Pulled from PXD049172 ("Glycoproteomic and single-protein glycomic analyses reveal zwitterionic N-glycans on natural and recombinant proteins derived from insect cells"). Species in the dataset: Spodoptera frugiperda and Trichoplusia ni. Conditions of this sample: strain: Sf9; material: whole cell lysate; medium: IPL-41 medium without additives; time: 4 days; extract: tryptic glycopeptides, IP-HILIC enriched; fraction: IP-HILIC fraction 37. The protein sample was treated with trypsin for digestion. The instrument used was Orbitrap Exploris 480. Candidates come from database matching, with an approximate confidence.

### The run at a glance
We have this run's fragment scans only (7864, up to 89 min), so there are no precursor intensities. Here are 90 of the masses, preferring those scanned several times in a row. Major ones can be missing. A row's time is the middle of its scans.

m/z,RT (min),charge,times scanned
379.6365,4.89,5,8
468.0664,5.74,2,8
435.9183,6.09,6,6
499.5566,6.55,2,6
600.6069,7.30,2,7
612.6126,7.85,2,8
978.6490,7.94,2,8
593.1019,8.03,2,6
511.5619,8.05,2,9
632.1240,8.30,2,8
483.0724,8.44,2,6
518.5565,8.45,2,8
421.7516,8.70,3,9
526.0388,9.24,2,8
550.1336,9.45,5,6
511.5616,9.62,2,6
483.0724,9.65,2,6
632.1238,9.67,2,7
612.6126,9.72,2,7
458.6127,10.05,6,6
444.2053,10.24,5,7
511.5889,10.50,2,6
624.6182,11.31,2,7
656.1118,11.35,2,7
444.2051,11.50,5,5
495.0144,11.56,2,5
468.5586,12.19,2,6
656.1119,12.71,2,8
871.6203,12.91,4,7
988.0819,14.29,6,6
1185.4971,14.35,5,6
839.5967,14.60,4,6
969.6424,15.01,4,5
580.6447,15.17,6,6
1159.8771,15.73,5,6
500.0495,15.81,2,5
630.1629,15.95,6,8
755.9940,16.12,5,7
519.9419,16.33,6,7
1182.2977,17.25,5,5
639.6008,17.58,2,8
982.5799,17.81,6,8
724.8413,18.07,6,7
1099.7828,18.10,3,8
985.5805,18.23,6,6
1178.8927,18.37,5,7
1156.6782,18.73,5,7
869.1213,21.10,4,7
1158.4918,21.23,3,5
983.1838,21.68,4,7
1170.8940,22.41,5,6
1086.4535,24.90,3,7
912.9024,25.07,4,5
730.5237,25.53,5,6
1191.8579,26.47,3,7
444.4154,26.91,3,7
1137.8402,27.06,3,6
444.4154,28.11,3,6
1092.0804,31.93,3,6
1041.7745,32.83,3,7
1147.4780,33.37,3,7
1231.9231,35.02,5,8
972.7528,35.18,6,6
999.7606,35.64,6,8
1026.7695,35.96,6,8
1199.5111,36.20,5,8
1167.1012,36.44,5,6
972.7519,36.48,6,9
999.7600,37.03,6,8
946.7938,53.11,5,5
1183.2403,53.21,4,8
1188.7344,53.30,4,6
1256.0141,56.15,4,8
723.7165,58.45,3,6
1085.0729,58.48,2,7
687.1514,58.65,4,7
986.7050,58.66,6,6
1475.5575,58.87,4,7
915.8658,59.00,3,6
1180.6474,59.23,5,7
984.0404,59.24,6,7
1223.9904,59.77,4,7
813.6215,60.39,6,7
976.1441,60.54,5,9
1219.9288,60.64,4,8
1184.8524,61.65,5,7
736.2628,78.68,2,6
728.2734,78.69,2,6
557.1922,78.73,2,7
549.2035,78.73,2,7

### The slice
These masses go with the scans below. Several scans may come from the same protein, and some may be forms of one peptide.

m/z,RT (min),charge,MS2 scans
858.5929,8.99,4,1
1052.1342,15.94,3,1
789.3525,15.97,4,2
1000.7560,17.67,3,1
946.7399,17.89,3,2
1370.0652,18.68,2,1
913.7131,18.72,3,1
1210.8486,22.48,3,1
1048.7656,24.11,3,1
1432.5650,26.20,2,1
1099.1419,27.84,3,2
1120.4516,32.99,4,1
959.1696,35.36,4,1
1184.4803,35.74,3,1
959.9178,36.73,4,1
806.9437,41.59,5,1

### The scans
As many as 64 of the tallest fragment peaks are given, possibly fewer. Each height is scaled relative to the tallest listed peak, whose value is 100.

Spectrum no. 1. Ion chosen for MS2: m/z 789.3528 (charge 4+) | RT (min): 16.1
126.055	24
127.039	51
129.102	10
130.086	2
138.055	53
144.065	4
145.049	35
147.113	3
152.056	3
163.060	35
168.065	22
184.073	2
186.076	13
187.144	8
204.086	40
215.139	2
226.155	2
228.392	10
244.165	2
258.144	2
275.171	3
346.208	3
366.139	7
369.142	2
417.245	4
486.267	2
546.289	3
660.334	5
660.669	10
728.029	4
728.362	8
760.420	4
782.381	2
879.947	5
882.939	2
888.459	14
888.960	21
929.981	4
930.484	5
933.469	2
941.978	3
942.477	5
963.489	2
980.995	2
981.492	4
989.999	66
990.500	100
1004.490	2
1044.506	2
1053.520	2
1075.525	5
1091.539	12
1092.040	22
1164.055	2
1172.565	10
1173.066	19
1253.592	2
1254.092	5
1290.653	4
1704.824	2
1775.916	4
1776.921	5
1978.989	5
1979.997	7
Fragment matches: y1 = 147.113, y2 = 275.171, y3 = 346.208, y4 = 417.245, y5 = 546.289, y7 = 760.420, y9 = 1004.490, y10 = 1075.525, y12 = 1290.653, b5 = 486.267, y1-H2O = 129.102, y1-NH3 = 130.086, oxonium HexNAc fragment = 138.055, oxonium HexNAc fragment = 144.065, oxonium HexNAc-2H2O = 168.065, oxonium HexNAc-H2O = 186.076, oxonium HexNAc = 204.086, oxonium HexHexNAc = 366.139, Y1(3+) = 660.334, Y2(3+) = 728.029, Y0(2+) = 888.459, Y1(2+) = 989.999, Y2(2+) = 1091.539, Y3(2+) = 1172.565, Y4(2+) = 1253.592, Y0 = 1775.916, Y1 = 1978.989, int(TI-CO) = 187.144, int(TI) = 215.139, Y1(3+) 13C = 660.669, Y2(3+) 13C = 728.362, Y0(2+) 13C = 888.960, Y1(2+) 13C = 990.500, Y2(2+) 13C = 1092.040, Y3(2+) 13C = 1173.066, Y4(2+) 13C = 1254.092, Y0 13C = 1776.921, Y1 13C = 1979.997
Peptide: SKGN[Glycan:HexNAc2Hex6]VSKAEDTIEAAQK, 0.90

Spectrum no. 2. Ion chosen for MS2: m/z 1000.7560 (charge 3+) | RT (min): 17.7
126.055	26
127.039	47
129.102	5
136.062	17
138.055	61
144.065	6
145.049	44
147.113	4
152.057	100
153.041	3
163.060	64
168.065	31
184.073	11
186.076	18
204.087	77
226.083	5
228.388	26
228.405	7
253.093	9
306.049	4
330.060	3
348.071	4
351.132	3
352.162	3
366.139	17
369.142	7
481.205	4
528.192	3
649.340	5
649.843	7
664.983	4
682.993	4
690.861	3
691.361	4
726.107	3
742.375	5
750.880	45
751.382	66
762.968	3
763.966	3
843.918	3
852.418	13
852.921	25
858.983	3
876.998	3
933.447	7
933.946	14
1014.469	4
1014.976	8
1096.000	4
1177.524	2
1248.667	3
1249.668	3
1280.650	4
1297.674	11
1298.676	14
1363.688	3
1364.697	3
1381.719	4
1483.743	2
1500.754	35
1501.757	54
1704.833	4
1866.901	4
Fragment matches: y1 = 147.113, b2 = 253.093, b3 = 352.162, b4 = 481.205, y1-H2O = 129.102, oxonium HexNAc fragment = 138.055, oxonium HexNAc fragment = 144.065, oxonium HexNAc-2H2O = 168.065, oxonium HexNAc-H2O = 186.076, oxonium HexNAc = 204.087, oxonium HexHexNAc = 366.139, oxonium Hex2HexNAc = 528.192, Y0(2+) = 649.340, Y1(2+) = 750.880, Y2(2+) = 852.418, Y3(2+) = 933.447, Y4(2+) = 1014.469, Y0 = 1297.674, Y1 = 1500.754, Y0(2+) 13C = 649.843, Y1(2+) 13C = 751.382, Y2(2+) 13C = 852.921, Y3(2+) 13C = 933.946, Y4(2+) 13C = 1014.976, Y0 13C = 1298.676, Y1 13C = 1501.757
Peptide: HDVELTN[Glycan:HexNAc2Hex8]QTLK, 0.90

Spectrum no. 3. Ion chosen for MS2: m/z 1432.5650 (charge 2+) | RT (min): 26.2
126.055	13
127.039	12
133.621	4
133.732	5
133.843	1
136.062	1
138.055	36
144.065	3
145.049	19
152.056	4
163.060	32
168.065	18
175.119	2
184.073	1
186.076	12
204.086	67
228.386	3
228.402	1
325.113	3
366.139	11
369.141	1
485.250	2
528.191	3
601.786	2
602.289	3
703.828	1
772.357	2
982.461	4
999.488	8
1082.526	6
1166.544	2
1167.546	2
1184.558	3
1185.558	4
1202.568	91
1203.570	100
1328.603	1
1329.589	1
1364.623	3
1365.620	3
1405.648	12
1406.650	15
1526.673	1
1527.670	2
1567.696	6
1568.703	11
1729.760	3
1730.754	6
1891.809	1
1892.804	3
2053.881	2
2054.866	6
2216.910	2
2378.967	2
Fragment matches: y1 = 175.119, y3 = 485.250, y6 = 772.357, oxonium HexNAc fragment = 138.055, oxonium HexNAc fragment = 144.065, oxonium HexNAc-2H2O = 168.065, oxonium HexNAc-H2O = 186.076, oxonium HexNAc = 204.086, oxonium HexHexNAc = 366.139, oxonium Hex2HexNAc = 528.191, Y1(2+) = 601.786, Y0 = 999.488, Y1 = 1202.568, Y2 = 1405.648, Y3 = 1567.696, Y4 = 1729.760, Y5 = 1891.809, Y1(2+) 13C = 602.289, Y1 13C = 1203.570, Y2 13C = 1406.650, Y3 13C = 1568.703
Peptide: LN[Glycan:HexNAc2Hex9]GTEYFR, 0.90

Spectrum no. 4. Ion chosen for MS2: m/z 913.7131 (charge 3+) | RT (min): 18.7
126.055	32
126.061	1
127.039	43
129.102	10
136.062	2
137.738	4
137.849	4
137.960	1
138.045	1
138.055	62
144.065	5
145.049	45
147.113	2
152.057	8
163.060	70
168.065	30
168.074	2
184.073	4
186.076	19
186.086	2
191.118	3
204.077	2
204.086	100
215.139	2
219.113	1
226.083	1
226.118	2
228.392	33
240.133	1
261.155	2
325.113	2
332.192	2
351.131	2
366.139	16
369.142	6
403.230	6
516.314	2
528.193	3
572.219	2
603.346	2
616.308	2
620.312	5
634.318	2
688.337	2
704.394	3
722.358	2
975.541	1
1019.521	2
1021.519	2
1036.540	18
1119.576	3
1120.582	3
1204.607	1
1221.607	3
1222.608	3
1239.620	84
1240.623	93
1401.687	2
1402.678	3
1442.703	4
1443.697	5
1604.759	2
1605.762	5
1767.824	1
Fragment matches: y1 = 147.113, y2 = 261.155, y3 = 332.192, y4 = 403.230, y5 = 516.314, y6 = 603.346, y7 = 704.394, b2 = 219.113, b6 = 634.318, y1-H2O = 129.102, b6-H2O = 616.308, a2 = 191.118, oxonium HexNAc fragment = 138.055, oxonium HexNAc fragment = 144.065, oxonium HexNAc-2H2O = 168.065, oxonium HexNAc-H2O = 186.076, oxonium HexNAc = 204.086, oxonium HexHexNAc = 366.139, oxonium Hex2HexNAc = 528.193, Y1(2+) = 620.312, Y0 = 1036.540, Y1 = 1239.620, Y2 = 1442.703, Y3 = 1604.759, int(AN) = 186.086, Y1 13C = 1240.623, Y2 13C = 1443.697, Y3 13C = 1605.762
Peptide: AFN[Glycan:HexNAc2Hex8]TSIAANK, 0.90

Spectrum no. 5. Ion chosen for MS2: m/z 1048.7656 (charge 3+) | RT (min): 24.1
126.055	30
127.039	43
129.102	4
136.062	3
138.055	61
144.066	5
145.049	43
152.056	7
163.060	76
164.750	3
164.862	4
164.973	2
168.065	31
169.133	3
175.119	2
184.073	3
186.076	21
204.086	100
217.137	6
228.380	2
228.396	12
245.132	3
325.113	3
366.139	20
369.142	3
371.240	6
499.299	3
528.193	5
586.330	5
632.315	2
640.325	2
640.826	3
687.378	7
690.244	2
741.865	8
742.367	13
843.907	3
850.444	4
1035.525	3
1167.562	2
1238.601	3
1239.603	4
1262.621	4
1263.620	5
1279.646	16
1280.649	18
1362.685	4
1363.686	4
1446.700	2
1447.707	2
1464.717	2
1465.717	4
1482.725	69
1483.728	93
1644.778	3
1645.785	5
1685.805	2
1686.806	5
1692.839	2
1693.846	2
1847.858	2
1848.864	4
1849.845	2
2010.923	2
Fragment matches: y1 = 175.119, y3 = 371.240, y5 = 499.299, y6 = 586.330, y7 = 687.378, y8 = 850.444, y10 = 1035.525, b2 = 245.132, a2 = 217.137, oxonium HexNAc fragment = 138.055, oxonium HexNAc fragment = 144.066, oxonium HexNAc-2H2O = 168.065, oxonium HexNAc-H2O = 186.076, oxonium HexNAc = 204.086, oxonium HexHexNAc = 366.139, oxonium Hex2HexNAc = 528.193, Y0(2+) = 640.325, Y1(2+) = 741.865, Y0 = 1279.646, Y1 = 1482.725, Y2 = 1685.805, Y3 = 1847.858, Y0(2+) 13C = 640.826, Y1(2+) 13C = 742.367, Y0 13C = 1280.649, Y1 13C = 1483.728, Y2 13C = 1686.806, Y3 13C = 1848.864
Peptide: IMAN[Glycan:HexNAc2Hex9]YTSGAPVR, 0.90

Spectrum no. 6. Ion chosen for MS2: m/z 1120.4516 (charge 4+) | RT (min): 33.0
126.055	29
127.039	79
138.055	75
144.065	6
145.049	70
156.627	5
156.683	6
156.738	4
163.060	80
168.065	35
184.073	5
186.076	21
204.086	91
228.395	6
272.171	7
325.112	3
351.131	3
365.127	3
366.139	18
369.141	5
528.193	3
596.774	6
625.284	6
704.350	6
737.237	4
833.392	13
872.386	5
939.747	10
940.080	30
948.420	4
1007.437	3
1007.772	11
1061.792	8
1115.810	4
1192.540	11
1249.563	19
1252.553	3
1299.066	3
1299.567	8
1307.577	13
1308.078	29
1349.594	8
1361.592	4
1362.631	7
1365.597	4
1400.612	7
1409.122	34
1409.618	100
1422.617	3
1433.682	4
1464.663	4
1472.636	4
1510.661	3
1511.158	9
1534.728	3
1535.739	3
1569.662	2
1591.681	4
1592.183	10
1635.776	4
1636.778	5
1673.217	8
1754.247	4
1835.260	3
Fragment matches: y2 = 272.171, y6 = 704.350, y7 = 833.392, y8 = 948.420, y10 = 1192.540, y10(2+) = 596.774, y11 = 1249.563, y11(2+) = 625.284, y13 = 1433.682, y14 = 1534.728, y15 = 1635.776, b3 = 365.127, b6 = 737.237, b12 = 1365.597, b13 = 1422.617, oxonium HexNAc fragment = 138.055, oxonium HexNAc fragment = 144.065, oxonium HexNAc-2H2O = 168.065, oxonium HexNAc-H2O = 186.076, oxonium HexNAc = 204.086, oxonium HexHexNAc = 366.139, oxonium Hex2HexNAc = 528.193, Y1(3+) = 939.747, Y2(3+) = 1007.437, Y0(2+) = 1307.577, Y1(2+) = 1409.122, Y2(2+) = 1510.661, Y3(2+) = 1591.681, Y1(3+) 13C = 940.080, Y0(2+) 13C = 1308.078, Y1(2+) 13C = 1409.618, Y2(2+) 13C = 1511.158, y14 13C = 1535.739, Y3(2+) 13C = 1592.183, y15 13C = 1636.778
Peptide: FGC[Carbamidomethyl]C[Carbamidomethyl]PDN[Glycan:HexNAc2Hex9]KTTALGPFDEGC[Carbamidomethyl]SKPR, 0.90

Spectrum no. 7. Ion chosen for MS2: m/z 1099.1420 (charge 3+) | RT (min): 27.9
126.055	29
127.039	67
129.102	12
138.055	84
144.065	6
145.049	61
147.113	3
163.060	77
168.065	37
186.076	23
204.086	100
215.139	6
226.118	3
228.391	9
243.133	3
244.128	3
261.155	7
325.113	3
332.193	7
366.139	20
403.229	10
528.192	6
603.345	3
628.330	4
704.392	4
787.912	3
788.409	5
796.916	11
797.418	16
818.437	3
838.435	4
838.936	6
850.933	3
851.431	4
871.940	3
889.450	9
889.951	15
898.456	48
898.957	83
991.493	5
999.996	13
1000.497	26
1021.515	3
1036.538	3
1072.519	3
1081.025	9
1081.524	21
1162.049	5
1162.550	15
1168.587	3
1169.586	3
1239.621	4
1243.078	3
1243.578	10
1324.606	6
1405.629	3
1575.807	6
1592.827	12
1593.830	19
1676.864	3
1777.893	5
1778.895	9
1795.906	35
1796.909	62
Fragment matches: y1 = 147.113, y2 = 261.155, y3 = 332.193, y4 = 403.229, y6 = 603.345, y7 = 704.392, y8 = 818.437, y10 = 1036.538, b2 = 243.133, b6 = 628.330, y1-H2O = 129.102, y2-NH3 = 244.128, a2 = 215.139, oxonium HexNAc fragment = 138.055, oxonium HexNAc fragment = 144.065, oxonium HexNAc-2H2O = 168.065, oxonium HexNAc-H2O = 186.076, oxonium HexNAc = 204.086, oxonium HexHexNAc = 366.139, oxonium Hex2HexNAc = 528.192, Y0(2+) = 796.916, Y1(2+) = 898.456, Y2(2+) = 999.996, Y3(2+) = 1081.025, Y4(2+) = 1162.049, Y5(2+) = 1243.078, Y0 = 1592.827, Y1 = 1795.906, Y0(2+) 13C = 797.418, Y1(2+) 13C = 898.957, Y2(2+) 13C = 1000.497, Y3(2+) 13C = 1081.524, Y0 13C = 1593.830, Y1 13C = 1796.909
Peptide: EIADKAFN[Glycan:HexNAc2Hex8]TSIAANK, 0.90

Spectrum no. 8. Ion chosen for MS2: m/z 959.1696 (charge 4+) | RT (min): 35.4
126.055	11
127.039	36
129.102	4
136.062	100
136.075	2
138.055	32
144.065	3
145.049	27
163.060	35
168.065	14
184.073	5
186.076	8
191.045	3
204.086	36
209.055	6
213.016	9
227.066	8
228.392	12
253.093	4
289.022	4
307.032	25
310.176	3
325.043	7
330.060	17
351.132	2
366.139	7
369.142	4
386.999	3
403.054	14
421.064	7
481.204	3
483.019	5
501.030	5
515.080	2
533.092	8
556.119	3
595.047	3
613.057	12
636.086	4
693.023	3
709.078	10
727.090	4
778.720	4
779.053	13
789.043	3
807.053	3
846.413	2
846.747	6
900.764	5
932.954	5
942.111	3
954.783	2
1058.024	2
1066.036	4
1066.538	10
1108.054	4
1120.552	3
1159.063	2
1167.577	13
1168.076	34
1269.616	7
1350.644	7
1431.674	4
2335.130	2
Fragment matches: -
Peptide: no confident match

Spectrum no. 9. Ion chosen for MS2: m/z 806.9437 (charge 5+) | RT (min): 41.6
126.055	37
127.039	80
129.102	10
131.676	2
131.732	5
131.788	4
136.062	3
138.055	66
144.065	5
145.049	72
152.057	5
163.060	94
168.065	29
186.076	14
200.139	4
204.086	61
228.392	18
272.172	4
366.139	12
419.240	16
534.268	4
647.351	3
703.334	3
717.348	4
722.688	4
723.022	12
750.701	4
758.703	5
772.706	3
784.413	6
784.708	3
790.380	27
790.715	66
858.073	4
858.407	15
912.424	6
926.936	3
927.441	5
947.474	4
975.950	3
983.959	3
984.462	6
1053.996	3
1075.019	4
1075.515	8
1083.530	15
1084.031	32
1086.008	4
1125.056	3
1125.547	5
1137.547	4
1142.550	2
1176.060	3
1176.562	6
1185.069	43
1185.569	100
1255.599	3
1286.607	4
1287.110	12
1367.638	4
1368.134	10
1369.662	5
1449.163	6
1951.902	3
Fragment matches: y2 = 272.172, y3 = 419.240, y4 = 534.268, y5 = 647.351, y6 = 784.413, y7 = 947.474, y10 = 1255.599, y15(2+) = 926.936, y16(2+) = 983.959, b2 = 200.139, oxonium HexNAc fragment = 138.055, oxonium HexNAc fragment = 144.065, oxonium HexNAc-2H2O = 168.065, oxonium HexNAc-H2O = 186.076, oxonium HexNAc = 204.086, oxonium HexHexNAc = 366.139, Y0(3+) = 722.688, Y1(3+) = 790.380, Y2(3+) = 858.073, Y0(2+) = 1083.530, Y1(2+) = 1185.069, Y2(2+) = 1286.607, Y3(2+) = 1367.638, Y1(3+) 13C = 790.715, y15(2+) 13C = 927.441, y16(2+) 13C = 984.462, Y0(2+) 13C = 1084.031, Y1(2+) 13C = 1185.569, Y2(2+) 13C = 1287.110, Y3(2+) 13C = 1368.134
Peptide: AKN[Glycan:HexNAc2Hex9]GTYYLNGHYHIDFPR, 0.90

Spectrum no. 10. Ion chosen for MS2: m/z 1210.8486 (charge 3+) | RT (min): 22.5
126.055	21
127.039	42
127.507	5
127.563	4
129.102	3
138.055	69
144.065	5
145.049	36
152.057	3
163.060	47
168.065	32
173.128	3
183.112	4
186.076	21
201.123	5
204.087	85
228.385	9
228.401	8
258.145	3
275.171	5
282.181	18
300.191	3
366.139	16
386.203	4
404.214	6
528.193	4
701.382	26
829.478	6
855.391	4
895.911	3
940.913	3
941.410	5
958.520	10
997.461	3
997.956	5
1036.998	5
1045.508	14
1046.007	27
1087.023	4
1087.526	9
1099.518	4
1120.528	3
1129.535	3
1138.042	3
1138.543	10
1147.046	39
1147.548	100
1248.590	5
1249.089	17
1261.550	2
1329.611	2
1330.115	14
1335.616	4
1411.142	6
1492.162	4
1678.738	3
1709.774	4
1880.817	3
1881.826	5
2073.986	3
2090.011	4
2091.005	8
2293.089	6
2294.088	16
Fragment matches: y2 = 275.171, y3 = 404.214, y6 = 701.382, y7 = 829.478, y8 = 958.520, y16(2+) = 895.911, b2 = 201.123, b3 = 300.191, y1-H2O = 129.102, y2-NH3 = 258.145, y3-H2O = 386.203, b2-H2O = 183.112, b3-H2O = 282.181, a2 = 173.128, oxonium HexNAc fragment = 138.055, oxonium HexNAc fragment = 144.065, oxonium HexNAc-2H2O = 168.065, oxonium HexNAc-H2O = 186.076, oxonium HexNAc = 204.087, oxonium HexHexNAc = 366.139, oxonium Hex2HexNAc = 528.193, Y0(2+) = 1045.508, Y1(2+) = 1147.046, Y2(2+) = 1248.590, Y3(2+) = 1329.611, Y0 = 2090.011, Y1 = 2293.089, Y0(2+) 13C = 1046.007, Y1(2+) 13C = 1147.548, Y0 13C = 2091.005, Y1 13C = 2294.088
Peptide: VTVLGDGN[Glycan:HexNAc2Hex7]C[Carbamidomethyl]TDEKPTVEQK, 0.90

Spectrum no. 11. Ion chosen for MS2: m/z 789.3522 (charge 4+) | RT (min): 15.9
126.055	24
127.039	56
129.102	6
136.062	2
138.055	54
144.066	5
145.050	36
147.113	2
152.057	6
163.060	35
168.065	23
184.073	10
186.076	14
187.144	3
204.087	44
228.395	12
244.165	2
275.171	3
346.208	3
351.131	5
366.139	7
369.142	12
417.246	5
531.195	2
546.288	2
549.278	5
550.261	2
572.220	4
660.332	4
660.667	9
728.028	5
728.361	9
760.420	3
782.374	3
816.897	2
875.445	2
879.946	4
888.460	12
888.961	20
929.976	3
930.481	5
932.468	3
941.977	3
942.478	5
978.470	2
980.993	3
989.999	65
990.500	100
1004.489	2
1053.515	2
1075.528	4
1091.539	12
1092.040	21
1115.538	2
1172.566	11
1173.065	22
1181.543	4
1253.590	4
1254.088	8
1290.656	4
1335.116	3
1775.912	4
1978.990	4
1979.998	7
Fragment matches: y1 = 147.113, y2 = 275.171, y3 = 346.208, y4 = 417.246, y5 = 546.288, y7 = 760.420, y8 = 875.445, y9 = 1004.489, y10 = 1075.528, y12 = 1290.656, y1-H2O = 129.102, oxonium HexNAc fragment = 138.055, oxonium HexNAc fragment = 144.066, oxonium HexNAc-2H2O = 168.065, oxonium HexNAc-H2O = 186.076, oxonium HexNAc = 204.087, oxonium HexHexNAc = 366.139, Y1(3+) = 660.332, Y2(3+) = 728.028, Y0(2+) = 888.460, Y1(2+) = 989.999, Y2(2+) = 1091.539, Y3(2+) = 1172.566, Y4(2+) = 1253.590, Y0 = 1775.912, Y1 = 1978.990, Y1(3+) 13C = 660.667, Y2(3+) 13C = 728.361, Y0(2+) 13C = 888.961, Y1(2+) 13C = 990.500, Y2(2+) 13C = 1092.040, Y3(2+) 13C = 1173.065, Y4(2+) 13C = 1254.088, Y1 13C = 1979.998
Peptide: SKGN[Glycan:HexNAc2Hex6]VSKAEDTIEAAQK, 0.90

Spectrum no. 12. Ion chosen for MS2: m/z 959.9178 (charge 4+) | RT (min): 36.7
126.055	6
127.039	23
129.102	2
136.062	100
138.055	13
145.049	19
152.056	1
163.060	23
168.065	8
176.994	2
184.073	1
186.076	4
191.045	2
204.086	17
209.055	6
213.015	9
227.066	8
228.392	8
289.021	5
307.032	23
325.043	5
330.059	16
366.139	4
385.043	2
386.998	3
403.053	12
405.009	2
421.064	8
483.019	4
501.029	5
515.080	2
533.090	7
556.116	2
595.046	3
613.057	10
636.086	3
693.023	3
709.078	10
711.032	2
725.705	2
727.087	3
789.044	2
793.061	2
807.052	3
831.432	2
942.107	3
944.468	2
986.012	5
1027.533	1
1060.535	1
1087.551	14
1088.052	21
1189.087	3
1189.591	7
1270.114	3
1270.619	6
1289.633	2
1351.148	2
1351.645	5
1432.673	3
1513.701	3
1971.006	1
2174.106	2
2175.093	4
Fragment matches: -
Peptide: no reliable match

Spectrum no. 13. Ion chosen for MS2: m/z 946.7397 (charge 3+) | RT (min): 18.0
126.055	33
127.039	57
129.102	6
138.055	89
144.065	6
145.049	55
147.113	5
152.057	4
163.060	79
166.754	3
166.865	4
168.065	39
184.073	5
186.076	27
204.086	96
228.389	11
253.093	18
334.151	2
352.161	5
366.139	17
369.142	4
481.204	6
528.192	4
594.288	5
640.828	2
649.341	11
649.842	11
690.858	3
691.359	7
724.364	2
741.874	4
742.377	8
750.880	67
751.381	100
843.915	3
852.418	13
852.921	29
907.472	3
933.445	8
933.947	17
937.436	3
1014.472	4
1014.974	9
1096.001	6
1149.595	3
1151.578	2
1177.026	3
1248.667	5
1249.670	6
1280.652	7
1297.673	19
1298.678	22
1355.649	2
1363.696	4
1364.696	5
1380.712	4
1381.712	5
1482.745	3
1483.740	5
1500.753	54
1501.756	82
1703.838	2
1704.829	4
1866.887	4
Fragment matches: y1 = 147.113, b2 = 253.093, b3 = 352.161, b4 = 481.204, b5 = 594.288, b8 = 937.436, b10 = 1151.578, y1-H2O = 129.102, b3-H2O = 334.151, oxonium HexNAc fragment = 138.055, oxonium HexNAc fragment = 144.065, oxonium HexNAc-2H2O = 168.065, oxonium HexNAc-H2O = 186.076, oxonium HexNAc = 204.086, oxonium HexHexNAc = 366.139, oxonium Hex2HexNAc = 528.192, Y0(2+) = 649.341, Y1(2+) = 750.880, Y2(2+) = 852.418, Y3(2+) = 933.445, Y4(2+) = 1014.472, Y0 = 1297.673, Y1 = 1500.753, Y2 = 1703.838, Y0(2+) 13C = 649.842, Y1(2+) 13C = 751.381, Y3(2+) 13C = 933.947, Y4(2+) 13C = 1014.974, Y0 13C = 1298.678, Y1 13C = 1501.756, Y2 13C = 1704.829
Peptide: HDVELTN[Glycan:HexNAc2Hex7]QTLK, 0.90

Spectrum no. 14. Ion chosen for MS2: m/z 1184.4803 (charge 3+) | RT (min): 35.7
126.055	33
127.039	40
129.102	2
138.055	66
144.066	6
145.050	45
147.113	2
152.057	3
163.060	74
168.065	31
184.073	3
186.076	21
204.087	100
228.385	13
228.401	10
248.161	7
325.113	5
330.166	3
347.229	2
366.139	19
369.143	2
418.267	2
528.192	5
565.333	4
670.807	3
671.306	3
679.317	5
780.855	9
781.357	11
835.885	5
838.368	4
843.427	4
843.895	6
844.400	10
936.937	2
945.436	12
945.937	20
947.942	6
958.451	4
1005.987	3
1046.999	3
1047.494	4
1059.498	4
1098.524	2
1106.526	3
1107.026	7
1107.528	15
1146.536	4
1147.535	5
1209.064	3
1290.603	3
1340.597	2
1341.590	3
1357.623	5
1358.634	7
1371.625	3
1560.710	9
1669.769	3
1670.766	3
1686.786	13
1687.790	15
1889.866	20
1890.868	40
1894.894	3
Fragment matches: y1 = 147.113, y2 = 248.161, y3 = 347.229, y4 = 418.267, y5 = 565.333, y7 = 843.427, y8 = 958.451, y9 = 1059.498, y10 = 1146.536, y12 = 1357.623, y12(2+) = 679.317, b3 = 330.166, y1-H2O = 129.102, y12-NH3 = 1340.597, y12-NH3(2+) = 670.807, oxonium HexNAc fragment = 138.055, oxonium HexNAc fragment = 144.066, oxonium HexNAc-2H2O = 168.065, oxonium HexNAc-H2O = 186.076, oxonium HexNAc = 204.087, oxonium HexHexNAc = 366.139, oxonium Hex2HexNAc = 528.192, Y0(2+) = 843.895, Y1(2+) = 945.436, Y0 = 1686.786, Y1 = 1889.866, y12-NH3(2+) 13C = 671.306, Y0(2+) 13C = 844.400, Y1(2+) 13C = 945.937, y10 13C = 1147.535, y12-NH3 13C = 1341.590, y12 13C = 1358.634, Y0 13C = 1687.790, Y1 13C = 1890.868
Peptide: LTDPN[Glycan:HexNAc2Hex9]STDYDFAVTK, 0.90

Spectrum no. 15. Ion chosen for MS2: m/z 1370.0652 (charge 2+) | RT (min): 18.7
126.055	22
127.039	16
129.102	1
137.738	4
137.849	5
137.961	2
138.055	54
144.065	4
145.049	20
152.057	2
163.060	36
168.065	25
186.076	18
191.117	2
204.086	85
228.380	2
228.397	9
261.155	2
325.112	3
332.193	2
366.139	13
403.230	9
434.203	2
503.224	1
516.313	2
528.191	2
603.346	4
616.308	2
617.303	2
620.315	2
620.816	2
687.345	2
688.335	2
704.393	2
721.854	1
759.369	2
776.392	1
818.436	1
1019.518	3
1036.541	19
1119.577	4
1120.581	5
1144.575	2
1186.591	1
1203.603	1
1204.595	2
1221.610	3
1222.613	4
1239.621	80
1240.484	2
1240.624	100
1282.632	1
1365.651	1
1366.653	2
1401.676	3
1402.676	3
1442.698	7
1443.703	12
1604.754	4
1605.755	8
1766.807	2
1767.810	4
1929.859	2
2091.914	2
Fragment matches: y2 = 261.155, y3 = 332.193, y4 = 403.230, y5 = 516.313, y6 = 603.346, y7 = 704.393, y8 = 818.436, b4 = 434.203, b8 = 776.392, y1-H2O = 129.102, b5-H2O = 503.224, b6-H2O = 616.308, b7-H2O = 687.345, b7-NH3 = 688.335, b8-NH3 = 759.369, a2 = 191.117, oxonium HexNAc fragment = 138.055, oxonium HexNAc fragment = 144.065, oxonium HexNAc-2H2O = 168.065, oxonium HexNAc-H2O = 186.076, oxonium HexNAc = 204.086, oxonium HexHexNAc = 366.139, oxonium Hex2HexNAc = 528.191, Y1(2+) = 620.315, Y2(2+) = 721.854, Y0 = 1036.541, Y1 = 1239.621, Y2 = 1442.698, Y3 = 1604.754, Y4 = 1766.807, Y1(2+) 13C = 620.816, Y1 13C = 1240.624, Y3 13C = 1605.755
Peptide: AFN[Glycan:HexNAc2Hex8]TSIAANK, 0.90

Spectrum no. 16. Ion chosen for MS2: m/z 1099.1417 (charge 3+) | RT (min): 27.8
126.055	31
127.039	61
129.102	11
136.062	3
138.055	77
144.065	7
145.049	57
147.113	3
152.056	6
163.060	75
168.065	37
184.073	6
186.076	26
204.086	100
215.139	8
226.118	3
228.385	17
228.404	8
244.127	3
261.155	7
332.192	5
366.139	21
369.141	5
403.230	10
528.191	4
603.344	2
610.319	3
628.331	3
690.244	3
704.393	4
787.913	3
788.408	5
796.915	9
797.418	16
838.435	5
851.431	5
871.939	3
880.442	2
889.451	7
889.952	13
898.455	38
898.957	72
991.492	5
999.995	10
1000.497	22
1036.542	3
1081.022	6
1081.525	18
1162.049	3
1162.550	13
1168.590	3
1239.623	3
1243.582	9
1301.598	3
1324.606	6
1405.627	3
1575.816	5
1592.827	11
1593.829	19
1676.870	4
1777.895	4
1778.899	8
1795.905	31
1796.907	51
Fragment matches: y1 = 147.113, y2 = 261.155, y3 = 332.192, y4 = 403.230, y6 = 603.344, y7 = 704.393, y10 = 1036.542, b6 = 628.331, y1-H2O = 129.102, y2-NH3 = 244.127, b6-H2O = 610.319, a2 = 215.139, oxonium HexNAc fragment = 138.055, oxonium HexNAc fragment = 144.065, oxonium HexNAc-2H2O = 168.065, oxonium HexNAc-H2O = 186.076, oxonium HexNAc = 204.086, oxonium HexHexNAc = 366.139, oxonium Hex2HexNAc = 528.191, Y0(2+) = 796.915, Y1(2+) = 898.455, Y2(2+) = 999.995, Y3(2+) = 1081.022, Y4(2+) = 1162.049, Y0 = 1592.827, Y1 = 1795.905, Y0(2+) 13C = 797.418, Y1(2+) 13C = 898.957, Y2(2+) 13C = 1000.497, Y0 13C = 1593.829, Y1 13C = 1796.907
Peptide: EIADKAFN[Glycan:HexNAc2Hex8]TSIAANK, 0.90

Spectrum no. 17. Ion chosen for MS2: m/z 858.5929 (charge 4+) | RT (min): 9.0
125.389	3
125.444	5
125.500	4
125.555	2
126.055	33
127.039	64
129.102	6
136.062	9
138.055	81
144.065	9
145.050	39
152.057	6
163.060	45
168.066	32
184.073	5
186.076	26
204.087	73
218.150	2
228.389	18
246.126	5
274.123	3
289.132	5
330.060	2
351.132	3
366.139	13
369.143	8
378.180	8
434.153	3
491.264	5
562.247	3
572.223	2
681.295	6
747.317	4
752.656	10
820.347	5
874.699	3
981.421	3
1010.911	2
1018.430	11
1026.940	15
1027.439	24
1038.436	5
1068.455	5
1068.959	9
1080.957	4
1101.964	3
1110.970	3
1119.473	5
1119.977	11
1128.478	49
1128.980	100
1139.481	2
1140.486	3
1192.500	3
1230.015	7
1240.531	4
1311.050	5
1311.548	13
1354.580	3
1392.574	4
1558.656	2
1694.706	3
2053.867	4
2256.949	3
Fragment matches: -
Peptide: no peptide assigned

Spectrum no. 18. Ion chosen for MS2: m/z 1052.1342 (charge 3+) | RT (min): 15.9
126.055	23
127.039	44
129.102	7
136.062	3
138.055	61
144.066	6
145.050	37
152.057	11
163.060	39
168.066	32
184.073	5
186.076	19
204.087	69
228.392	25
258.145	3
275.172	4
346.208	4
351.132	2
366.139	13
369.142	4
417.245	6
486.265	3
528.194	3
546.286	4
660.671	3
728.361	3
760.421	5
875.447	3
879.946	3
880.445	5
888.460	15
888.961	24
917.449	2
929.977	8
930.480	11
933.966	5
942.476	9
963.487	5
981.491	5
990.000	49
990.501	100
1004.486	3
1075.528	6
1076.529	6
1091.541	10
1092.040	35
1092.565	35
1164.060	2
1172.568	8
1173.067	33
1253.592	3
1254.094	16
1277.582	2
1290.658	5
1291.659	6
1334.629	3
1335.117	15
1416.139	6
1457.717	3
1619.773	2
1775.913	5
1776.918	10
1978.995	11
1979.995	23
Fragment matches: y2 = 275.172, y3 = 346.208, y4 = 417.245, y5 = 546.286, y7 = 760.421, y8 = 875.447, y9 = 1004.486, y10 = 1075.528, y12 = 1290.658, b5 = 486.265, y1-H2O = 129.102, y2-NH3 = 258.145, oxonium HexNAc fragment = 138.055, oxonium HexNAc fragment = 144.066, oxonium HexNAc-2H2O = 168.066, oxonium HexNAc-H2O = 186.076, oxonium HexNAc = 204.087, oxonium HexHexNAc = 366.139, oxonium Hex2HexNAc = 528.194, Y0(2+) = 888.460, Y1(2+) = 990.000, Y2(2+) = 1091.541, Y3(2+) = 1172.568, Y4(2+) = 1253.592, Y5(2+) = 1334.629, Y0 = 1775.913, Y1 = 1978.995, Y0(2+) 13C = 888.961, Y1(2+) 13C = 990.501, y10 13C = 1076.529, y12 13C = 1291.659, Y0 13C = 1776.918, Y1 13C = 1979.995
Peptide: SKGN[Glycan:HexNAc2Hex6]VSKAEDTIEAAQK, 0.90

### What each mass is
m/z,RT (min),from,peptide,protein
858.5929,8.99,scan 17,no label,-
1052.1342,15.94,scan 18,SKGN[Glycan:HexNAc2Hex6]VSKAEDTIEAAQK,Laminin subunit gamma-1 (A0A9R0CTG2)
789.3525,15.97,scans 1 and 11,SKGN[Glycan:HexNAc2Hex6]VSKAEDTIEAAQK,Laminin subunit gamma-1 (A0A9R0CTG2)
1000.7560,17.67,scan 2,HDVELTN[Glycan:HexNAc2Hex8]QTLK,Laminin subunit gamma-1 (A0A9R0CTG2)
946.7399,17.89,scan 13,HDVELTN[Glycan:HexNAc2Hex7]QTLK,Laminin subunit gamma-1 (A0A9R0CTG2)
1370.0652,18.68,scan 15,AFN[Glycan:HexNAc2Hex8]TSIAANK,Laminin subunit gamma-1 (A0A9R0CTG2)
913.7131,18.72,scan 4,AFN[Glycan:HexNAc2Hex8]TSIAANK,Laminin subunit gamma-1 (A0A9R0CTG2)
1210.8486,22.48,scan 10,VTVLGDGN[Glycan:HexNAc2Hex7]C[Carbamidomethyl]TDEKPTVEQK,Hemolin (A0A9R0EXC1)
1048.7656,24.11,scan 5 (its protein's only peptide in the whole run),IMAN[Glycan:HexNAc2Hex9]YTSGAPVR,CD109 antigen (A0A9R0EV50) (rests on one peptide)
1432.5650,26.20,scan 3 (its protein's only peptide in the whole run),LN[Glycan:HexNAc2Hex9]GTEYFR,SFRICE_023649 (A0A2H1VEG7) (rests on one peptide)
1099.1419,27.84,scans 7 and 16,EIADKAFN[Glycan:HexNAc2Hex8]TSIAANK,Laminin subunit gamma-1 (A0A9R0CTG2)
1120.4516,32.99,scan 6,FGC[Carbamidomethyl]C[Carbamidomethyl]PDN[Glycan:HexNAc2Hex9]KTTALGPFDEGC[Carbamidomethyl]SKPR,Hemolin (A0A9R0EXC1)
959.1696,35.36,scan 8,no label,-
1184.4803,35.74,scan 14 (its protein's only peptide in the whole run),LTDPN[Glycan:HexNAc2Hex9]STDYDFAVTK,Facilitated trehalose transporter Tret1 isoform X1 (A0A9R0D8W4) (rests on one peptide)
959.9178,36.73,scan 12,no label,-
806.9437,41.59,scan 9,AKN[Glycan:HexNAc2Hex9]GTYYLNGHYHIDFPR,Hemolin (A0A9R0EXC1)

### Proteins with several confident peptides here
- Scans 1, 2, 4, 7, 11, 13, 15, 16 and 18: 4 peptides of Laminin subunit gamma-1 (LOC118261874, A0A9R0CTG2). These scans cover residues 1141-1157, 1214-1228 and 1368-1378 of its 1637 residues.
- Scans 6, 9 and 10: 3 peptides of Hemolin (LOC118275461, A0A9R0EXC1). These scans cover residues 260-277, 497-515 and 1461-1483 of its 3255 residues.